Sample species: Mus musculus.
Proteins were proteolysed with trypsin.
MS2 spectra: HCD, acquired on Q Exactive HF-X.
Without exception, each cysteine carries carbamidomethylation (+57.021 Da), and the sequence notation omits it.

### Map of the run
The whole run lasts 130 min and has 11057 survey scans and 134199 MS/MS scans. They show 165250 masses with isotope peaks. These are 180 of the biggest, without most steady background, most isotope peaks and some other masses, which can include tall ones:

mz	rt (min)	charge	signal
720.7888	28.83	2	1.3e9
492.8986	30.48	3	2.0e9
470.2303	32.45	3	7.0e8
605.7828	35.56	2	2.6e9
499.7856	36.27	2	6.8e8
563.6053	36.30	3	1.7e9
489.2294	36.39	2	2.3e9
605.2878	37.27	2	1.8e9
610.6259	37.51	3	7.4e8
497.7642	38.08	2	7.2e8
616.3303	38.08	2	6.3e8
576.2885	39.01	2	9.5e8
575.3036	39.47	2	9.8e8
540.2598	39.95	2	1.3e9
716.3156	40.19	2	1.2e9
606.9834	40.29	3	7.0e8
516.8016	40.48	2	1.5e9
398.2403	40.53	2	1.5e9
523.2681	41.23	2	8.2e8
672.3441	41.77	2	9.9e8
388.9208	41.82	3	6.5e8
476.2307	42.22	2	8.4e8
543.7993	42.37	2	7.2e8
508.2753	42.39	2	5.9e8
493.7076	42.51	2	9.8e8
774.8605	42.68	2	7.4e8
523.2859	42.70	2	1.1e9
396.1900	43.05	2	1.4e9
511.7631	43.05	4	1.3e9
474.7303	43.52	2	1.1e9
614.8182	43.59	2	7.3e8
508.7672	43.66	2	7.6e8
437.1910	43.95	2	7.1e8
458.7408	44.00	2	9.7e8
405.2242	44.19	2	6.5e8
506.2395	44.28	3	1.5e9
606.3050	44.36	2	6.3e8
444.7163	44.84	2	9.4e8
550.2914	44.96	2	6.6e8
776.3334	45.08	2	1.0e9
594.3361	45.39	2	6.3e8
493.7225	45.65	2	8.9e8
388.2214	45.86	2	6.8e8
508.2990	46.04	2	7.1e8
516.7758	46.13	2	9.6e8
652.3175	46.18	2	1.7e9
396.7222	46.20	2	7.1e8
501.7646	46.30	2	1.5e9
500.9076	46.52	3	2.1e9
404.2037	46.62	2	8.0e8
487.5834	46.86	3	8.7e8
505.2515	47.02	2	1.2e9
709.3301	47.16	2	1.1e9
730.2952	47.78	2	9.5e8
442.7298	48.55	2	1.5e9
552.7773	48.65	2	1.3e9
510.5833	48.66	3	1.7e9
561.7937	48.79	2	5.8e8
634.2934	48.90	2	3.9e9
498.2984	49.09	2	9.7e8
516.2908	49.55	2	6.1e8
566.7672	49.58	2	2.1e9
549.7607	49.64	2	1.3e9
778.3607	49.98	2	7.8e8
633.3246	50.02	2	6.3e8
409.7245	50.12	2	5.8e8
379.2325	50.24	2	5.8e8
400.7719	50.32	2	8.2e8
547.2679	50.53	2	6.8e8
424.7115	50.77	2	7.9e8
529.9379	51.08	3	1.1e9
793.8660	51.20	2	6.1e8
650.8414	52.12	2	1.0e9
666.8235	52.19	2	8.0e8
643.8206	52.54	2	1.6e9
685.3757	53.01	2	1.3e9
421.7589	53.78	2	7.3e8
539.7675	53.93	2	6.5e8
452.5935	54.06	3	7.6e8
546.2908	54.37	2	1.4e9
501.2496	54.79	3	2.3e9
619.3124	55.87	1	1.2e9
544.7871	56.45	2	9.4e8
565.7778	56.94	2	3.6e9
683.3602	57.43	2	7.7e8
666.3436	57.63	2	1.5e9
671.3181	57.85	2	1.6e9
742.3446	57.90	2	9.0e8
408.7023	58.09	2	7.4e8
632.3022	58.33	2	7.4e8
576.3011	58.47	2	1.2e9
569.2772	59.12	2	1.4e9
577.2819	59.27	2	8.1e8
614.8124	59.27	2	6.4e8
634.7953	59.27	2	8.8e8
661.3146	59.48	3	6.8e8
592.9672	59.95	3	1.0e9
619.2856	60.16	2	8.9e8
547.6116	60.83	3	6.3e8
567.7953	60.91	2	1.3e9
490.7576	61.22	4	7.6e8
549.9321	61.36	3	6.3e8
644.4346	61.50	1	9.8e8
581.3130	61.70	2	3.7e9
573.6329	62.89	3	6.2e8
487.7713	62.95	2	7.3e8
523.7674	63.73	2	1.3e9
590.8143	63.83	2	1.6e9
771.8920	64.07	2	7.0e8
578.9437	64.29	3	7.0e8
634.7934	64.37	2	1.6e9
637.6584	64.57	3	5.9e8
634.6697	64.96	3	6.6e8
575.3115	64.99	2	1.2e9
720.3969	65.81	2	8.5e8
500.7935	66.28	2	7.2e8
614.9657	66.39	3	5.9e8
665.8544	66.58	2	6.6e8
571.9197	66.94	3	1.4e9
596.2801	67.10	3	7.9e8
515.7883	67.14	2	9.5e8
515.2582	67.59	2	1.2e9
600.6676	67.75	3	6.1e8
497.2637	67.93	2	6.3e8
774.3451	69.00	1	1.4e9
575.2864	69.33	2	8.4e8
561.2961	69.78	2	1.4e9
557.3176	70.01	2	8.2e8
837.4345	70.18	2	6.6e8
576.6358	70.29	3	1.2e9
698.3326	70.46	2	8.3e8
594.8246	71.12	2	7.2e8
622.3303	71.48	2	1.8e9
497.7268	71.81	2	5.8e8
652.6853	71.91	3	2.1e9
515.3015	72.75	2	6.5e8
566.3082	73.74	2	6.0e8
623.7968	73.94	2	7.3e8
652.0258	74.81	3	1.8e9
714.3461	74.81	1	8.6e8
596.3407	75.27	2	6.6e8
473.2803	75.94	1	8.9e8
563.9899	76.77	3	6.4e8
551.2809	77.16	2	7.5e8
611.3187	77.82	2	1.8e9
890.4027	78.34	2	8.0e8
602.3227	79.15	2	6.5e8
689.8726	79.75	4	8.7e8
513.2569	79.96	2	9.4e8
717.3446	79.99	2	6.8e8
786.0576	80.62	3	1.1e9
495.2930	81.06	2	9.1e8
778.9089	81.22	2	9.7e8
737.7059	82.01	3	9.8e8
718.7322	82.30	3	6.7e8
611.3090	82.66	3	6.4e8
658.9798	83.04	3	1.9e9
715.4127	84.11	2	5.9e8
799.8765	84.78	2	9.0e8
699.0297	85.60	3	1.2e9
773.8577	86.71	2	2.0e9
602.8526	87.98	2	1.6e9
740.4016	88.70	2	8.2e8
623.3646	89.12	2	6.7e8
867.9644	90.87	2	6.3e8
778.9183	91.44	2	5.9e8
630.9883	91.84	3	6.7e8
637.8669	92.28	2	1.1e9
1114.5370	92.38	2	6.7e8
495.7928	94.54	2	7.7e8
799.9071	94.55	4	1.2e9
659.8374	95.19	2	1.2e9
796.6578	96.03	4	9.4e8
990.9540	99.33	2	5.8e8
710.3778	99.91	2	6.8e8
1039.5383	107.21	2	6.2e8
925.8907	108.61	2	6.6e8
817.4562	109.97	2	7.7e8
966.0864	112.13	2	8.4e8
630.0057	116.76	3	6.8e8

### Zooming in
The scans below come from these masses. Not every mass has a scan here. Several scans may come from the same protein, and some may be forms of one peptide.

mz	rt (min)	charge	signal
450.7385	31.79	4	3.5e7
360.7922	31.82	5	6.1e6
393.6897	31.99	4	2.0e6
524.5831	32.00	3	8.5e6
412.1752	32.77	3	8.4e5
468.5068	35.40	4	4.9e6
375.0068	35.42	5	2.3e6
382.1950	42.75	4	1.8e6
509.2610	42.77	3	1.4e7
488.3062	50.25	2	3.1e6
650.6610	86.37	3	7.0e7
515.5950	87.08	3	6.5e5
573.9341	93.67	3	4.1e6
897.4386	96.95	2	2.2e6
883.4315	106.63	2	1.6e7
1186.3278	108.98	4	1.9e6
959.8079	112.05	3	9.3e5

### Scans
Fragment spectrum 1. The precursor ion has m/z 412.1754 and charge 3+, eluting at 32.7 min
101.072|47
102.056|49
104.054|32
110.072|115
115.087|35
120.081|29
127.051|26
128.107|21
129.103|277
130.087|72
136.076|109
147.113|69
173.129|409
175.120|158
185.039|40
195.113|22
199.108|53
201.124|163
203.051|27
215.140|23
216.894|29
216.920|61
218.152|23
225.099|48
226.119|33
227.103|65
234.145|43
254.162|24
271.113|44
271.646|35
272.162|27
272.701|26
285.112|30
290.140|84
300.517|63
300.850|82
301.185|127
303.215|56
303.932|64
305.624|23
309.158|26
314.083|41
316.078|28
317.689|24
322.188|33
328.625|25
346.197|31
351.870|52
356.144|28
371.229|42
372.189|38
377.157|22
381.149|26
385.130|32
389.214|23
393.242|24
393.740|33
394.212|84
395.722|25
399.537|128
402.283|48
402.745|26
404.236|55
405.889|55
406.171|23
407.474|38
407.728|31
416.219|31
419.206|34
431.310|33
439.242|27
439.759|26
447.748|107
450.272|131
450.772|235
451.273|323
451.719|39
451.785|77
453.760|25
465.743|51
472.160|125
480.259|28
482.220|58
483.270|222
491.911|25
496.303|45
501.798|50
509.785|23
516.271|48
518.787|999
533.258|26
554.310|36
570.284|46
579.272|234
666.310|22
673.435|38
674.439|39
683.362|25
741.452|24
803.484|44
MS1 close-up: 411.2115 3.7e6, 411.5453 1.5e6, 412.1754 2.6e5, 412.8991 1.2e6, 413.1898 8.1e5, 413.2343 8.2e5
Interpreted peaks: 175.12 (y1) | 322.19 (y2) | 482.22 (y3) | 579.27 (y4) | 290.14 (y4 2+) | 666.31 (y5) | 225.10 (b2) | 385.13 (b3) | 472.16 (b4) | 285.11 (b5 2+) | 328.63 (b6 2+) | 377.16 (b7 2+) | 406.17 (p-H2O 3+) | 110.07 (imm H) | 120.08 (imm F)
Candidate peptides:
#1 SHCSPSPCFR (90%)
Source protein: Thrombospondin-3 (Thbs3, Q05895)

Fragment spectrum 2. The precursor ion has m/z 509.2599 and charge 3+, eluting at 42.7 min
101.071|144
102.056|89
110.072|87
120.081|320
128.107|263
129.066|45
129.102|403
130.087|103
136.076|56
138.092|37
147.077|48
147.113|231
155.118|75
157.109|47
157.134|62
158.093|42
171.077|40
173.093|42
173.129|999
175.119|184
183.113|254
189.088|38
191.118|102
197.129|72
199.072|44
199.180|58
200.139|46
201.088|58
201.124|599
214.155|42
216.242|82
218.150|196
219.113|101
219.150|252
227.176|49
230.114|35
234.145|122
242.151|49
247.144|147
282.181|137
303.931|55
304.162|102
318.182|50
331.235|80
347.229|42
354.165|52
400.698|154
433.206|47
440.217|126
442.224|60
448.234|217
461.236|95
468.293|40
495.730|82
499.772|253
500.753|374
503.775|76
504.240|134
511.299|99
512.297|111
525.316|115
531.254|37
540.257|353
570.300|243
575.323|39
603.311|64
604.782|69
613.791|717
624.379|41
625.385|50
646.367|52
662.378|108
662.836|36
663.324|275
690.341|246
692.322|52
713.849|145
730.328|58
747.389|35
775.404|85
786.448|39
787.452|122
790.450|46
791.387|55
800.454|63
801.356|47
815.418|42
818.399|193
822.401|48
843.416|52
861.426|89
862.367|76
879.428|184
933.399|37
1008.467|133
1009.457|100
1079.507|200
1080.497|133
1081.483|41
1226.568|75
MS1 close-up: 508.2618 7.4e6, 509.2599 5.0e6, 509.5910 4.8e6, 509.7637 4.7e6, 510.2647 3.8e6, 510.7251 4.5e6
Interpreted peaks: 147.11 (y1) | 218.15 (y2) | 331.24 (y3) | 468.29 (y4) | 525.32 (y5) | 662.38 (y6) | 822.40 (y7) | 879.43 (y8) | 440.22 (y8 2+) | 1008.47 (y9) | 1079.51 (y10) | 540.26 (y10 2+) | 1226.57 (y11) | 613.79 (y11 2+) | 663.32 (y12 2+) | 713.85 (y13 2+) | 201.12 (b2) | 129.10 (y1-H2O) | 130.09 (y1-NH3) | 200.14 (y2-H2O) | 495.73 (y9-H2O 2+) | 531.25 (y10-H2O 2+) | 604.78 (y11-H2O 2+) | 183.11 (b2-H2O) | 282.18 (b3-H2O) | 173.13 (a2) | 173.09 (internal AE-CO) | 191.12 (internal FA-CO) | 201.09 (internal AE) | 219.11 (internal FA) | 219.15 (internal VF-CO) | 247.14 (internal VF) | 318.18 (internal VFA) | 102.06 (imm E) | 110.07 (imm H) | 120.08 (imm F)
Candidate peptides:
#1 VTVFAEGCHGHLAK (99%)
Source protein: Electron transfer flavoprotein-ubiquinone oxidoreductase, mitochondrial (Etfdh, Q921G7)
Probable second peptide in the scan: SLQSVAEER, charge 2, m/z 509.76; its peaks: 175.12 (y1) | 304.16 (y2) | 433.21 (y3) | 504.24 (y4) | 603.31 (y5) | 690.34 (y6) | 818.40 (y7)

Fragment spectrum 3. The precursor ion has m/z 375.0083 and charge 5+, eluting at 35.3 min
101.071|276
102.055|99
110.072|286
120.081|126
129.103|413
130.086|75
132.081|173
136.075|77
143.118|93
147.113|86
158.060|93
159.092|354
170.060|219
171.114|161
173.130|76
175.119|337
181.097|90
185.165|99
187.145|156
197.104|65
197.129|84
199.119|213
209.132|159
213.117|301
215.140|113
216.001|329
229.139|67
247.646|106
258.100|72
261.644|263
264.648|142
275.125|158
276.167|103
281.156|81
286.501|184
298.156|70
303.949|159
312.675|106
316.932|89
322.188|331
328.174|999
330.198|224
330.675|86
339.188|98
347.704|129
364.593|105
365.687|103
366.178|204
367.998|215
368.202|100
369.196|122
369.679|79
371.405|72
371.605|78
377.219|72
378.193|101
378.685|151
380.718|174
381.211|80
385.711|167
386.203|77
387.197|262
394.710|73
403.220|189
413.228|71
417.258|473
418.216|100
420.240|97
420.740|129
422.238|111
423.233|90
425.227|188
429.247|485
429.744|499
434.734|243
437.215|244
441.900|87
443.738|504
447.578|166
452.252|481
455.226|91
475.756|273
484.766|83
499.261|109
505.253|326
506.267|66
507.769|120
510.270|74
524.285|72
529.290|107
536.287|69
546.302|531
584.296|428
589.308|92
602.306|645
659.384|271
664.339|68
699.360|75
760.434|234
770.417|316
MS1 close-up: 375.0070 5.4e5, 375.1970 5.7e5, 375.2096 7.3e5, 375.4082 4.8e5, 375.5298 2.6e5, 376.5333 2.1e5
Interpreted peaks: 175.12 (y1) | 417.26 (y4) | 209.13 (y4 2+) | 546.30 (y5) | 659.38 (y6) | 330.20 (y6 2+) | 760.43 (y7) | 380.72 (y7 2+) | 429.25 (y8 2+) | 286.50 (y8 3+) | 589.31 (b4) | 197.10 (b4 3+) | 387.20 (b6 2+) | 443.74 (b7 2+) | 507.77 (b8 2+) | 264.65 (y5-H2O 2+) | 420.24 (y8-H2O 2+) | 484.77 (y9-NH3 2+) | 298.16 (b2-NH3) | 378.19 (b6-H2O 2+) | 378.69 (b6-NH3 2+) | 434.73 (b7-H2O 2+) | 371.41 (p-H2O 5+) | 371.61 (p-NH3 5+) | 403.22 (internal KHH) | 101.07 (imm Q) | 102.06 (imm E) | 110.07 (imm H) | 159.09 (imm W) | 429.74 (y8 2+ iso1)
Candidate peptides:
#1 WKHHPSIQPTLEGGKR (99%)
Source protein: Electron transfer flavoprotein-ubiquinone oxidoreductase, mitochondrial (Etfdh, Q921G7)
Probable second peptide in the scan: NRGPPPSWGR, charge 3, m/z 375.20; its peaks: 328.17 (b3) | 425.23 (b4) | 505.25 (y4) | 602.31 (y5) | 699.36 (y6)

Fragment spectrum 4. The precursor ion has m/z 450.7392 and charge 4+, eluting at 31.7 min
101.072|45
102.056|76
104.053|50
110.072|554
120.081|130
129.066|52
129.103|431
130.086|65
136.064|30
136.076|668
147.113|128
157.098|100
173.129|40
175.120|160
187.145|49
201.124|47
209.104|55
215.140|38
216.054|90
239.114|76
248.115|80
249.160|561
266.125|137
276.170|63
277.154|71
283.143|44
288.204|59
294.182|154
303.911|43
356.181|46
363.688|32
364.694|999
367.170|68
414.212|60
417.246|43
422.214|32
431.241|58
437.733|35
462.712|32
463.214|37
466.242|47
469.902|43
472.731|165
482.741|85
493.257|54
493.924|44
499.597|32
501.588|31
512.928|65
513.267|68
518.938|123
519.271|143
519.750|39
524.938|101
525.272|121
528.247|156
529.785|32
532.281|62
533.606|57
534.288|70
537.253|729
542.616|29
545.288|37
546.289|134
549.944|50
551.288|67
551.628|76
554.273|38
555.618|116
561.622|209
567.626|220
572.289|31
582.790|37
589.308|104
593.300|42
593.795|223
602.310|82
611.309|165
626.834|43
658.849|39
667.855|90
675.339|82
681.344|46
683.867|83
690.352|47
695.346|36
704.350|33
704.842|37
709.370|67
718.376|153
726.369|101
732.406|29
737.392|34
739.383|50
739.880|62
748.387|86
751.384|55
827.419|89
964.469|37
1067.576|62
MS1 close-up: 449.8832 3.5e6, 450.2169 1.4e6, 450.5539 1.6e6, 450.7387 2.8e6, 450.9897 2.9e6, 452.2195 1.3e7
Interpreted peaks: 147.11 (y1) | 294.18 (y2) | 431.24 (y3) | 589.31 (y5) | 726.37 (y6) | 363.69 (y6 2+) | 827.42 (y7) | 414.21 (y7 2+) | 964.47 (y8) | 482.74 (y8 2+) | 532.28 (y9 2+) | 611.31 (y11 2+) | 667.86 (y12 2+) | 718.38 (y13 2+) | 524.94 (y14 3+) | 567.63 (y16 3+) | 157.10 (b2) | 466.24 (b5) | 737.39 (b8) | 130.09 (y1-NH3) | 276.17 (y2-H2O) | 277.15 (y2-NH3) | 572.29 (y5-NH3) | 602.31 (y11-H2O 2+) | 658.85 (y12-H2O 2+) | 709.37 (y13-H2O 2+) | 129.10 (a2) | 266.13 (internal GAH) | 367.17 (internal GAHT) | 110.07 (imm H) | 120.08 (imm F) | 525.27 (y14 3+ iso1)
Candidate peptides:
#1 VGAHTLGTVHTHSAHFK (99%)
Source protein: Amine oxidase [copper-containing] 3 (Aoc3, O70423)

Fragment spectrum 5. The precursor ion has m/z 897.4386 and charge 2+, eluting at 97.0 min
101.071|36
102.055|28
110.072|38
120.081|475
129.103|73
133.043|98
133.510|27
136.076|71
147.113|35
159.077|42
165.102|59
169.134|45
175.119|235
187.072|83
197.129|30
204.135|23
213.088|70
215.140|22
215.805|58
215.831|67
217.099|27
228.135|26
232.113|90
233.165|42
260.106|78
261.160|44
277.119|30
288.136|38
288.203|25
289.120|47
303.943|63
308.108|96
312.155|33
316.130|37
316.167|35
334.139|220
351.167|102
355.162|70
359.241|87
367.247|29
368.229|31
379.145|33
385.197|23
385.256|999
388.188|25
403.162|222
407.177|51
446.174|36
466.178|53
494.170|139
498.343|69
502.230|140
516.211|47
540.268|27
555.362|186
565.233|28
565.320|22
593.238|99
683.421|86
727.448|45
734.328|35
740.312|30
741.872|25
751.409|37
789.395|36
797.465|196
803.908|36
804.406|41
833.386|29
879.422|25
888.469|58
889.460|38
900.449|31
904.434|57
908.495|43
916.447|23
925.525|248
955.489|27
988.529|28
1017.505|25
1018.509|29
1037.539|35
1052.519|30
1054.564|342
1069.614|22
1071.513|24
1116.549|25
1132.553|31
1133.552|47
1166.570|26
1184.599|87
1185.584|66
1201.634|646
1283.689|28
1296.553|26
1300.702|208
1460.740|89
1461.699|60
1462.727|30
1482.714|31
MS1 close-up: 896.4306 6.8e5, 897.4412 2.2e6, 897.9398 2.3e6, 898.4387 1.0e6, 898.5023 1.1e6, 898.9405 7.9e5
Interpreted peaks: 175.12 (y1) | 288.20 (y2) | 385.26 (y3) | 498.34 (y4) | 555.36 (y5) | 683.42 (y6) | 797.47 (y7) | 925.53 (y8) | 1054.56 (y9) | 1201.63 (y10) | 1300.70 (y11) | 1460.74 (y12) | 804.41 (y13 2+) | 187.07 (b2) | 334.14 (b3) | 494.17 (b4) | 593.24 (b5) | 740.31 (b6) | 367.25 (y3-H2O) | 368.23 (y3-NH3) | 908.50 (y8-NH3) | 1037.54 (y9-NH3) | 1184.60 (y10-NH3) | 1283.69 (y11-NH3) | 316.13 (b3-H2O) | 159.08 (a2) | 466.18 (a4) | 232.11 (internal CV-CO) | 260.11 (internal CV) | 277.12 (internal FE) | 308.11 (internal FC) | 379.15 (internal AFC) | 407.18 (internal FCV) | 101.07 (imm Q) | 102.06 (imm E) | 120.08 (imm F) | 133.04 (imm C(cam))
Candidate peptides:
#1 DAFCVFEQNQGLPLR (99%)
Source protein: Amine oxidase [copper-containing] 3 (Aoc3, O70423)

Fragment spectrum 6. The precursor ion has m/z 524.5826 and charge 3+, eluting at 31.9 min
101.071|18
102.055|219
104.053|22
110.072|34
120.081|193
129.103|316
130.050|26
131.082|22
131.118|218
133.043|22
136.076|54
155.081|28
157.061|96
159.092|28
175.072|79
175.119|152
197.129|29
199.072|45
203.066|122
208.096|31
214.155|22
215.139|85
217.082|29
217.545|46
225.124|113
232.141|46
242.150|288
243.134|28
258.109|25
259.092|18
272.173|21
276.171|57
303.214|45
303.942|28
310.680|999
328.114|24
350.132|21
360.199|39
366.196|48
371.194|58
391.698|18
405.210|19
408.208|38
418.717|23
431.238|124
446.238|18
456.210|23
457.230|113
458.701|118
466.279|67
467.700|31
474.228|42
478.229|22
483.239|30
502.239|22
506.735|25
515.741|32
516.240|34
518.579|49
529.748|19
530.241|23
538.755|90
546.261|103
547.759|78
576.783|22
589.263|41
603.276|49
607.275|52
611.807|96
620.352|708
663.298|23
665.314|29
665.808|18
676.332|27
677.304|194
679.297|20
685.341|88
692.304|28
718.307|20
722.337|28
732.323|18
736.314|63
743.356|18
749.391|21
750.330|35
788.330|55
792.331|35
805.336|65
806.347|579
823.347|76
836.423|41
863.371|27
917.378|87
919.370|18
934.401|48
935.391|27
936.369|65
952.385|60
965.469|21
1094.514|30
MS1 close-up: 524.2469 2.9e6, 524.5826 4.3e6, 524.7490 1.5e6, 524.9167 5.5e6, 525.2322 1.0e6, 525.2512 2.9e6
Interpreted peaks: 175.12 (y1) | 303.21 (y2) | 466.28 (y3) | 620.35 (y5) | 310.68 (y5 2+) | 749.39 (y6) | 836.42 (y7) | 418.72 (y7 2+) | 965.47 (y8) | 483.24 (y8 2+) | 1094.51 (y9) | 547.76 (y9 2+) | 611.81 (y10 2+) | 408.21 (y10 3+) | 685.34 (y11 2+) | 457.23 (y11 3+) | 203.07 (b2) | 350.13 (b3) | 478.23 (b4) | 607.28 (b5) | 736.31 (b6) | 823.35 (b7) | 952.39 (b8) | 366.20 (y6-H2O 2+) | 474.23 (y8-H2O 2+) | 538.76 (y9-H2O 2+) | 676.33 (y11-H2O 2+) | 589.26 (b5-H2O) | 718.31 (b6-H2O) | 805.34 (b7-H2O) | 175.07 (a2) | 518.58 (p-H2O 3+) | 155.08 (internal PG) | 199.07 (internal ES-H2O) | 217.08 (internal ES) | 259.09 (internal EE) | 276.17 (internal FK) | 405.21 (internal FKE) | 446.24 (internal PGYK) | 102.06 (imm E) | 120.08 (imm F) | 136.08 (imm Y)
Candidate peptides:
#1 SDFKEESEPGYKR (99%)
Source protein: Glutamine--tRNA ligase (Qars1, Q8BML9)
Probable second peptide in the scan: LQEMDAQGR, charge 2, m/z 524.25; its peaks: 232.14 (y2) | 242.15 (b2) | 360.20 (y3) | 371.19 (b3) | 431.24 (y4) | 546.26 (y5) | 677.30 (y6) | 806.35 (y7) | 934.40 (y8)

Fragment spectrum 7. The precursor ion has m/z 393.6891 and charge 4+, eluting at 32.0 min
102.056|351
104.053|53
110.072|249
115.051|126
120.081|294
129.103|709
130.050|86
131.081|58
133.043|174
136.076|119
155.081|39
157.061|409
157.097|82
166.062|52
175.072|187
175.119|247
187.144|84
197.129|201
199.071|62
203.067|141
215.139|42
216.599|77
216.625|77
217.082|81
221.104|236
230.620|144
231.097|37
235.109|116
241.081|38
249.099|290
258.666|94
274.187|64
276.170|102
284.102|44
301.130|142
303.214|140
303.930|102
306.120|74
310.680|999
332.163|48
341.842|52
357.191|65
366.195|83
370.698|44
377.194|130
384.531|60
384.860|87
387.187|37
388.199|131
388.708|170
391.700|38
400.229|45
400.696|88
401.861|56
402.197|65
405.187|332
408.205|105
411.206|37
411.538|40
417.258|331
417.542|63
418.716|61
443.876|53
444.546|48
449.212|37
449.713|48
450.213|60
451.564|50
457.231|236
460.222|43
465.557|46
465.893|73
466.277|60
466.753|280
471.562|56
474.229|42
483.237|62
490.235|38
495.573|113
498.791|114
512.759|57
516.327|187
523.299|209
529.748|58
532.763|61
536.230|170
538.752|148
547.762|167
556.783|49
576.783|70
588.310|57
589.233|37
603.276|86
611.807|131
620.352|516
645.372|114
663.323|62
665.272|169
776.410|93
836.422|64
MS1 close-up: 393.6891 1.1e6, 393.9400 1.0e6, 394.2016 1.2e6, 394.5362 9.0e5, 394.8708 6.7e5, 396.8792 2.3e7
Same neutral mass as scan 6, in a different charge state and at about the same time. Recurring here: that scan's y5 2+, y7, y7 2+, y8 2+, y9 2+, y10 2+, y10 3+ and y11 3+.
Interpreted peaks: 175.12 (y1) | 303.21 (y2) | 466.28 (y3) | 523.30 (y4) | 620.35 (y5) | 310.68 (y5 2+) | 836.42 (y7) | 418.72 (y7 2+) | 483.24 (y8 2+) | 547.76 (y9 2+) | 611.81 (y10 2+) | 408.21 (y10 3+) | 457.23 (y11 3+) | 495.57 (y12 3+) | 203.07 (b2) | 366.20 (y6-H2O 2+) | 474.23 (y8-H2O 2+) | 538.75 (y9-H2O 2+) | 460.22 (b4-H2O) | 175.07 (a2) | 387.19 (internal KEE) | 102.06 (imm E) | 120.08 (imm F) | 136.08 (imm Y)
Candidate peptides:
#1 SDFKEESEPGYKR (99%)
Source protein: Glutamine--tRNA ligase (Qars1, Q8BML9)

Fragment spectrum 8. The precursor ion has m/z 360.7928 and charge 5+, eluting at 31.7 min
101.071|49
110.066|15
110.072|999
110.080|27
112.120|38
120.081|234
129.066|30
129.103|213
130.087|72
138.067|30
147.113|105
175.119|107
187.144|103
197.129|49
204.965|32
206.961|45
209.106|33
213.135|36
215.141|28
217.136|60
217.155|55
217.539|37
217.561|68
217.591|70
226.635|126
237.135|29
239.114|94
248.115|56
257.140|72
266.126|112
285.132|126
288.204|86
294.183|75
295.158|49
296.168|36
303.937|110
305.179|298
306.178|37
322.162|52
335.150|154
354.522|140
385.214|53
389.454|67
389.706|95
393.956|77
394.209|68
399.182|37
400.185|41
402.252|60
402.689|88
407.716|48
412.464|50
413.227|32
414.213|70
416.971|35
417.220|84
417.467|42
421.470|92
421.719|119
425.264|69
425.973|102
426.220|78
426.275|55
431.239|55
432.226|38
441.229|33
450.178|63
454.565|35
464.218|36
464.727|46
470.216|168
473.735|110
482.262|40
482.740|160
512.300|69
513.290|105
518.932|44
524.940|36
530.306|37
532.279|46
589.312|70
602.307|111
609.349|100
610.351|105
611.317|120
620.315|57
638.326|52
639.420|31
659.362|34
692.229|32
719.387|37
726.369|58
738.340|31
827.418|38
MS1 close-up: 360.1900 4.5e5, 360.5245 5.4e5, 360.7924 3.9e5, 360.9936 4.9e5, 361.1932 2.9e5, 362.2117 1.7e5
Same neutral mass as scan 4, at another charge and at about the same time. Shared peaks include scan 4's y5, y6, y7, y7 2+, y8 2+, y9 2+, y11 2+ and y14 3+.
Interpreted peaks: 147.11 (y1) | 294.18 (y2) | 431.24 (y3) | 589.31 (y5) | 295.16 (y5 2+) | 726.37 (y6) | 827.42 (y7) | 414.21 (y7 2+) | 482.74 (y8 2+) | 322.16 (y8 3+) | 532.28 (y9 2+) | 611.32 (y11 2+) | 524.94 (y14 3+) | 130.09 (y1-NH3) | 413.23 (y3-H2O) | 473.74 (y8-H2O 2+) | 602.31 (y11-H2O 2+) | 719.39 (b8-H2O) | 129.10 (a2) | 266.13 (internal GAH) | 110.07 (imm H) | 120.08 (imm F)
Candidate peptides:
#1 VGAHTLGTVHTHSAHFK (99%)
Source protein: Amine oxidase [copper-containing] 3 (Aoc3, O70423)

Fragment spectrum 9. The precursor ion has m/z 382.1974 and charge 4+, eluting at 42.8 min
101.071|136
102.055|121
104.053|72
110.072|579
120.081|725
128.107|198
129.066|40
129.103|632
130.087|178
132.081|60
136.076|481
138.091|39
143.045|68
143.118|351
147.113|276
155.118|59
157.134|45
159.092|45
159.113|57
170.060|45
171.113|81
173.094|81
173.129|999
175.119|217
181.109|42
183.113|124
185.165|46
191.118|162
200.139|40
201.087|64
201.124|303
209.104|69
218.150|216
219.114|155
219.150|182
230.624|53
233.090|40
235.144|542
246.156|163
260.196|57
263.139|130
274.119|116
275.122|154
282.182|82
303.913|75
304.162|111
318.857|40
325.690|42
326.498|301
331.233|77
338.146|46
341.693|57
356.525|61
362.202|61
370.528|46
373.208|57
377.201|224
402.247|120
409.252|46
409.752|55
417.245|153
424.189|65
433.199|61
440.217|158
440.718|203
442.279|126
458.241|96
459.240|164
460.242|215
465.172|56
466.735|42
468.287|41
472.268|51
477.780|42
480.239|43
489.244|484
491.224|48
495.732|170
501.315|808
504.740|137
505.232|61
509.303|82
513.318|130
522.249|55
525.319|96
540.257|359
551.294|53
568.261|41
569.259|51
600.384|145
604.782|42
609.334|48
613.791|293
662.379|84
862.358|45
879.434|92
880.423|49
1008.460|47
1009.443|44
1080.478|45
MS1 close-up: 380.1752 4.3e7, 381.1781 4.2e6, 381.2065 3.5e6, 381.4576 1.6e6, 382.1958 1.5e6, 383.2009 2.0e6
The same neutral mass as scan 2, at another charge and at about the same time. Recurring here: scan 2's y4, y5, y6, y8, y8 2+, y9, y10 2+ and y11 2+.
Interpreted peaks: 147.11 (y1) | 218.15 (y2) | 331.23 (y3) | 468.29 (y4) | 525.32 (y5) | 662.38 (y6) | 879.43 (y8) | 440.22 (y8 2+) | 1008.46 (y9) | 504.74 (y9 2+) | 540.26 (y10 2+) | 613.79 (y11 2+) | 201.12 (b2) | 129.10 (y1-H2O) | 130.09 (y1-NH3) | 200.14 (y2-H2O) | 495.73 (y9-H2O 2+) | 604.78 (y11-H2O 2+) | 183.11 (b2-H2O) | 282.18 (b3-H2O) | 173.13 (a2) | 102.06 (imm E) | 110.07 (imm H) | 120.08 (imm F)
Candidate peptides:
#1 VTVFAEGCHGHLAK (99%)
Source protein: Electron transfer flavoprotein-ubiquinone oxidoreductase, mitochondrial (Etfdh, Q921G7)

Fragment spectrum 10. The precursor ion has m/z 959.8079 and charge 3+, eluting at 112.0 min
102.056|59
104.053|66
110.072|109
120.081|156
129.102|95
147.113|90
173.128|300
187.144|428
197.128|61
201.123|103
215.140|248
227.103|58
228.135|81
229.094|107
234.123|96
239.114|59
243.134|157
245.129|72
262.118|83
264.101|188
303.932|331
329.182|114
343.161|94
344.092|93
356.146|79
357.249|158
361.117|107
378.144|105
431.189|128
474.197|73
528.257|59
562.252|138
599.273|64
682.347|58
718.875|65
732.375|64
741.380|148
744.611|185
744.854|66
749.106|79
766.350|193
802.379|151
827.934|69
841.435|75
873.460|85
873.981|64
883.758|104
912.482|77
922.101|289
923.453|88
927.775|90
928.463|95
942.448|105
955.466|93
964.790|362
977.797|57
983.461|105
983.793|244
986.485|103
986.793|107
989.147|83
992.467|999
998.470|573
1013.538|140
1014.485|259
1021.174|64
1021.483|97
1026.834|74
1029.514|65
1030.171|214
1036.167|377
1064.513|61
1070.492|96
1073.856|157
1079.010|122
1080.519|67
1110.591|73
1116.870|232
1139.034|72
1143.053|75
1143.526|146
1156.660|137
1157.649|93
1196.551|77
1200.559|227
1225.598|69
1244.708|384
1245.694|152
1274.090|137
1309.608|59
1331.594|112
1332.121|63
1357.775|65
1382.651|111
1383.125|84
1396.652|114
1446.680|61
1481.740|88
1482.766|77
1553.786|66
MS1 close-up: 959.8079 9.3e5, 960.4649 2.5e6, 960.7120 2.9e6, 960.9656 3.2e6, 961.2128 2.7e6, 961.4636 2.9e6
Interpreted peaks: 147.11 (y1) | 841.44 (y7) | 912.48 (y8) | 1013.54 (y9) | 1481.74 (y13) | 741.38 (y13 2+) | 239.11 (b2) | 766.35 (b7) | 1196.55 (b11) | 1309.61 (b12) | 1396.65 (b13) | 983.46 (b18 2+) | 129.10 (y1-H2O) | 732.38 (y13-H2O 2+) | 992.47 (b9-H2O) | 102.06 (imm E) | 104.05 (imm M) | 110.07 (imm H) | 120.08 (imm F)
Candidate peptides:
#1 THPSQSQPFADLSPEELTAVM[+15.9949]SFLTK (90%)
Source protein: Amine oxidase [copper-containing] 3 (Aoc3, O70423)

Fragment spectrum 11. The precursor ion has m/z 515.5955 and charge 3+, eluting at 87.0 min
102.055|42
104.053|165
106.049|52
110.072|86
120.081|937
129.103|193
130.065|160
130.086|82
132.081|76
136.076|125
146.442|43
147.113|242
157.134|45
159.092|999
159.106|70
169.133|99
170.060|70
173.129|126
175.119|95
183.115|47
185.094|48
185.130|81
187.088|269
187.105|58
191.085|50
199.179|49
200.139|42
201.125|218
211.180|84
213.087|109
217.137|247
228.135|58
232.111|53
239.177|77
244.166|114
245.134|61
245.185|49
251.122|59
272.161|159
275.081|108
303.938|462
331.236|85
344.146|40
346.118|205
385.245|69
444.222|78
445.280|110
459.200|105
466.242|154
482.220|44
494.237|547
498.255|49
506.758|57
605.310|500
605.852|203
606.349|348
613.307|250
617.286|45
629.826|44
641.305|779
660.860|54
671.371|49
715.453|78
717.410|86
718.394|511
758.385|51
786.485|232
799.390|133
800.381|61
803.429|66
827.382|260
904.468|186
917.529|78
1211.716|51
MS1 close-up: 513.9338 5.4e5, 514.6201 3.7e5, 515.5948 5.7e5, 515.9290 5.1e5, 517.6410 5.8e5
Interpreted peaks: 147.11 (y1) | 331.24 (y3) | 445.28 (y4) | 605.31 (y5) | 718.39 (y6) | 904.47 (y7) | 494.24 (b4) | 641.31 (b5) | 827.38 (b6) | 129.10 (y1-H2O) | 130.09 (y1-NH3) | 444.22 (y7-NH3 2+) | 466.24 (a4) | 613.31 (a5) | 799.39 (a6) | 157.13 (internal AL-CO) | 185.13 (internal AL) | 275.08 (internal CN) | 346.12 (internal CNA) | 459.20 (internal LCNA) | 120.08 (imm F) | 136.08 (imm Y) | 159.09 (imm W)
Candidate peptides:
#1 RSSYFWLCNALK (99%)
Source protein: Glutamine--tRNA ligase (Qars1, Q8BML9)

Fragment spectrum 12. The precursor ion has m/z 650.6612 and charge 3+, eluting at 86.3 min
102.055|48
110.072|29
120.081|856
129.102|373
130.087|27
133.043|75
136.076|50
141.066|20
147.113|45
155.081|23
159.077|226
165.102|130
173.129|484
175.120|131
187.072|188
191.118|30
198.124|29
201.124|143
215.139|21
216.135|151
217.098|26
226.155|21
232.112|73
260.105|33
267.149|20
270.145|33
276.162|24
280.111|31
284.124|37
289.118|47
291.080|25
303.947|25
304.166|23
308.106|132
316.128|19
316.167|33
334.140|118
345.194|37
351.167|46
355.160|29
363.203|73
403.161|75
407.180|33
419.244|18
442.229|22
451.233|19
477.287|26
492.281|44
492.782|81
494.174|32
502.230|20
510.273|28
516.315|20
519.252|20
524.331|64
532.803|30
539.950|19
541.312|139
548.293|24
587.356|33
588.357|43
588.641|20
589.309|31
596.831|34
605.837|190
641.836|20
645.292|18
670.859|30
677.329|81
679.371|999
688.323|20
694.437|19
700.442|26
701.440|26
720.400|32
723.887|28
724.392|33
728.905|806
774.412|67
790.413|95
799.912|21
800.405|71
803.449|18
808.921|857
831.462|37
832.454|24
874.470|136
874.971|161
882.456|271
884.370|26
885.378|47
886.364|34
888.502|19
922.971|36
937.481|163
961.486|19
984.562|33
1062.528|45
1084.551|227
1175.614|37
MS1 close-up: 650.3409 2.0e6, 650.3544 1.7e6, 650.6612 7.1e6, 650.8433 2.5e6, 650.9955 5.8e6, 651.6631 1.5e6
Relative to scan 5, this peptide measures about 156.10 Da heavier. The peaks in common include that scan's b2, b3, b4 and y1. Shifted by that mass, divided by the ion's charge: scan 5's y13 2+ to 882.46 (y14 2+ here).
Interpreted peaks: 175.12 (y1) | 477.29 (y8 2+) | 541.31 (y9 2+) | 605.84 (y10 2+) | 679.37 (y11 2+) | 728.91 (y12 2+) | 808.92 (y13 2+) | 882.46 (y14 2+) | 588.64 (y14 3+) | 187.07 (b2) | 334.14 (b3) | 494.17 (b4) | 524.33 (y4-NH3) | 694.44 (y6-NH3) | 532.80 (y9-NH3 2+) | 596.83 (y10-H2O 2+) | 670.86 (y11-NH3 2+) | 799.91 (y13-H2O 2+) | 800.41 (y13-NH3 2+) | 316.13 (b3-H2O) | 159.08 (a2) | 232.11 (internal CV-CO) | 260.11 (internal CV) | 280.11 (internal FC-CO) | 308.11 (internal FC) | 102.06 (imm E) | 120.08 (imm F) | 133.04 (imm C(cam))
Candidate peptides:
#1 DAFCVFEQNQGLPLRR (99%)
Source protein: Amine oxidase [copper-containing] 3 (Aoc3, O70423)
Probable second peptide in the scan: SKFFIEEMIR, charge 2, m/z 650.34; its peaks: 216.14 (b2) | 363.20 (b3) | 419.24 (y3) | 510.27 (b4) | 677.33 (y5) | 790.41 (y6) | 937.48 (y7) | 1084.55 (y8)

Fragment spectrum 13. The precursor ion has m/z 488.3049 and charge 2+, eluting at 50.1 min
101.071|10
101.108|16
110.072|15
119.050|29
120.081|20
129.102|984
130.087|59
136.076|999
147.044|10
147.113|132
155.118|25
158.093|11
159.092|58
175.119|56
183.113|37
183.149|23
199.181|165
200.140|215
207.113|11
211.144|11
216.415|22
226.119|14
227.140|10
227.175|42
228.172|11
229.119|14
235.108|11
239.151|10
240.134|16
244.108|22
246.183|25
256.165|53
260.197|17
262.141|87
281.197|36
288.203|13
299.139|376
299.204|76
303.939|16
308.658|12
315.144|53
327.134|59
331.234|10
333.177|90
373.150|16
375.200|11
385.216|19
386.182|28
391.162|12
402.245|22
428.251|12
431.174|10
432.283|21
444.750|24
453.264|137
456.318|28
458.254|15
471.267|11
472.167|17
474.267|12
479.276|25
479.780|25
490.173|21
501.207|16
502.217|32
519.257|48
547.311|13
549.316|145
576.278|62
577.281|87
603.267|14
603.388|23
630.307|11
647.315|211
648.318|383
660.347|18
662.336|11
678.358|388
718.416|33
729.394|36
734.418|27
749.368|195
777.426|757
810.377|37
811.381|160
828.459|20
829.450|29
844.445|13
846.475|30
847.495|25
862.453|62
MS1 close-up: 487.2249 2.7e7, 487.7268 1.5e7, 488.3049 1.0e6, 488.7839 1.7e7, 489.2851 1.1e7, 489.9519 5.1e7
Interpreted peaks: 147.11 (y1) | 375.20 (y3) | 474.27 (y4) | 734.42 (y6) | 847.50 (y7) | 129.10 (y1-H2O) | 130.09 (y1-NH3) | 101.11 (a1) | 120.08 (imm F)
Candidate peptides:
#1 KLFLVNNK (90%)
Source protein: Protein phosphatase 1 regulatory subunit 7 (Ppp1r7, Q3UM45)
Probable second peptide in the scan: KQDFPLVK, charge 2, m/z 487.79; its peaks: 246.18 (y2) | 456.32 (y4) | 519.26 (b4) | 603.39 (y5) | 718.42 (y6) | 729.39 (b6) | 828.46 (b7) | 846.48 (y7)

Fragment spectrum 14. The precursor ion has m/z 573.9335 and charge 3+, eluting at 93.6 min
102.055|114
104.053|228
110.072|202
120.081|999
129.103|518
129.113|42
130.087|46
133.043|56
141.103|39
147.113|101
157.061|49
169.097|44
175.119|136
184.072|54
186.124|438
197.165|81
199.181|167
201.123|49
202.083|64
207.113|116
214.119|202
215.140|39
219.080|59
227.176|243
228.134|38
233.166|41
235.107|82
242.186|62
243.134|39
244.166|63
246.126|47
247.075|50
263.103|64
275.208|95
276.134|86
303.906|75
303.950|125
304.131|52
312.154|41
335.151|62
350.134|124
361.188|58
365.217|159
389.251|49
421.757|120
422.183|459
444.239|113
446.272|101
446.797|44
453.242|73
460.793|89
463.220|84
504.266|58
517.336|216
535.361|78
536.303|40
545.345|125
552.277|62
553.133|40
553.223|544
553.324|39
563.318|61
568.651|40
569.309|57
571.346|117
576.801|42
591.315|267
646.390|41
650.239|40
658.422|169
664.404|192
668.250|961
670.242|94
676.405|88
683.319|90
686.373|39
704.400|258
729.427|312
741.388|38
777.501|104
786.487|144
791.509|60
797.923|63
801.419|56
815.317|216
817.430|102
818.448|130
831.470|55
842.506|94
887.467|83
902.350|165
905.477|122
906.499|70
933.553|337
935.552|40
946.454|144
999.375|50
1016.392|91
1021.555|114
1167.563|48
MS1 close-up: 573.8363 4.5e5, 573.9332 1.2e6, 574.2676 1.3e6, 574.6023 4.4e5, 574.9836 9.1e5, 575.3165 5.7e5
Interpreted peaks: 175.12 (y1) | 335.15 (y2) | 422.18 (y3) | 553.22 (y4) | 668.25 (y5) | 815.32 (y6) | 902.35 (y7) | 1016.39 (y8) | 242.19 (b2) | 444.24 (b4) | 591.32 (b5) | 704.40 (b6) | 818.45 (b7) | 905.48 (b8) | 453.24 (b8 2+) | 1167.56 (b10) | 650.24 (y5-H2O) | 999.38 (y8-NH3) | 801.42 (b7-NH3) | 887.47 (b8-H2O) | 563.32 (a5) | 676.41 (a6) | 350.13 (internal SDF) | 463.22 (internal ISDF) | 104.05 (imm M) | 120.08 (imm F) | 129.11 (imm R) | 133.04 (imm C(cam))
Candidate peptides:
#1 KISDFLNSFDMSCR (99%)
Source protein: Protein BRICK1 (Brk1, Q91VR8)

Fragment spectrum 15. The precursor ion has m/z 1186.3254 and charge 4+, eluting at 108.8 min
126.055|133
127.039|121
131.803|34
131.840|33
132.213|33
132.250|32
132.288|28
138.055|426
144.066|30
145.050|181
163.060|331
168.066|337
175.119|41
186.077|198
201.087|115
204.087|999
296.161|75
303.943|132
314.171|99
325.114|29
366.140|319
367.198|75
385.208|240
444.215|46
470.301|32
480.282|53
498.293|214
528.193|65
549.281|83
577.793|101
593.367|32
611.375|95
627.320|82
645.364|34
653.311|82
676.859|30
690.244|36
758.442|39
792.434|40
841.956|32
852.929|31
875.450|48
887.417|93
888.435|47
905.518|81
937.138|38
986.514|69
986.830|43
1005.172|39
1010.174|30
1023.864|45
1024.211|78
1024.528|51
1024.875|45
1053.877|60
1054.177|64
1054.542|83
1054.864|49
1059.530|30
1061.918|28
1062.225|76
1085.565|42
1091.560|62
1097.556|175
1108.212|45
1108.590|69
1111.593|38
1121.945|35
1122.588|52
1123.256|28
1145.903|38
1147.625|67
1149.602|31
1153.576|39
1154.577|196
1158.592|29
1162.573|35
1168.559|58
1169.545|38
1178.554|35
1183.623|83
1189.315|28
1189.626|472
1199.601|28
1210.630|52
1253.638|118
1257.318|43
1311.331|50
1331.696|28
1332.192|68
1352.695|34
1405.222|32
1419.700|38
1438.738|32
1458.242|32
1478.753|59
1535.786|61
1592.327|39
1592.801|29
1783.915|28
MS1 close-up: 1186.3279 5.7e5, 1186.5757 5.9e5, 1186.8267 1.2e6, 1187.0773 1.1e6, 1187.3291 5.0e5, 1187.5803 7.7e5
Interpreted peaks: 175.12 (y1) | 653.31 (y5) | 887.42 (y7) | 444.22 (y7 2+) | 1097.56 (y9) | 549.28 (y9 2+) | 1154.58 (y10) | 577.79 (y10 2+) | 1253.64 (y11) | 627.32 (y11 2+) | 1352.70 (y12) | 676.86 (y12 2+) | 201.09 (b2) | 314.17 (b3) | 385.21 (b4) | 498.29 (b5) | 611.38 (b6) | 758.44 (b7) | 905.52 (b8) | 1147.63 (b11) | 792.43 (b15 2+) | 841.96 (b16 2+) | 296.16 (b3-H2O) | 367.20 (b4-H2O) | 480.28 (b5-H2O) | 593.37 (b6-H2O) | 138.06 (HexNAc fragment oxonium) | 144.07 (HexNAc fragment oxonium) | 168.07 (HexNAc-2H2O oxonium) | 186.08 (HexNAc-H2O oxonium) | 204.09 (HexNAc oxonium) | 366.14 (HexHexNAc oxonium) | 528.19 (Hex2HexNAc oxonium) | 1121.95 (Y0 3+) | 1189.63 (Y1 3+) | 1257.32 (Y2 3+) | 1311.33 (Y3 3+) | 1783.92 (Y1 2+)
Candidate peptides:
#1 EALAIIFFGGQPKPN[+1378.4757]VSELVVGPLPHPSYMR (90%)
Source protein: Amine oxidase [copper-containing] 3 (Aoc3, O70423) (or a close relative)

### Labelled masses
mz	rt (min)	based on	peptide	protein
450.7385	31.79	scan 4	VGAHTLGTVHTHSAHFK	Aoc3
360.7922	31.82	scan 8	VGAHTLGTVHTHSAHFK	Aoc3
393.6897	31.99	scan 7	SDFKEESEPGYKR	Qars1
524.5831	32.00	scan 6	SDFKEESEPGYKR	Qars1
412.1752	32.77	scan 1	SHCSPSPCFR	Thbs3
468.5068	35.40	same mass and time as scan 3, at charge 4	WKHHPSIQPTLEGGKR	Etfdh
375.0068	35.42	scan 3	WKHHPSIQPTLEGGKR	Etfdh
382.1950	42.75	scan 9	VTVFAEGCHGHLAK	Etfdh
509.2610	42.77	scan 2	VTVFAEGCHGHLAK	Etfdh
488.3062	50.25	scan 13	KLFLVNNK	Ppp1r7
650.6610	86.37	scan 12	DAFCVFEQNQGLPLRR	Aoc3
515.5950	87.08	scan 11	RSSYFWLCNALK	Qars1
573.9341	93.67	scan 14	KISDFLNSFDMSCR	Brk1
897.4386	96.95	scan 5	DAFCVFEQNQGLPLR	Aoc3
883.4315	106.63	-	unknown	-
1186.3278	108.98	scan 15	EALAIIFFGGQPKPN[+1378.4757]VSELVVGPLPHPSYMR	Aoc3 (or a close relative)
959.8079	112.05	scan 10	THPSQSQPFADLSPEELTAVM[+15.9949]SFLTK	Aoc3

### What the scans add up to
- Scans 2, 3 and 9: 2 peptides of Electron transfer flavoprotein-ubiquinone oxidoreductase, mitochondrial (Etfdh, Q921G7). These scans cover residues 240-253 and 342-357 of its 616 residues.
- Scans 4, 5, 8, 10, 12 and 15: 5 peptides of Amine oxidase [copper-containing] 3 (Aoc3, O70423). These scans cover residues 52-77, 123-153, 427-442 and 511-527 of its 765 residues. 1 of the peptides could also come from a close relative.
- Scans 6, 7 and 11: 2 peptides of Glutamine--tRNA ligase (Qars1, Q8BML9). These scans cover residues 464-475 and 617-629 of its 775 residues.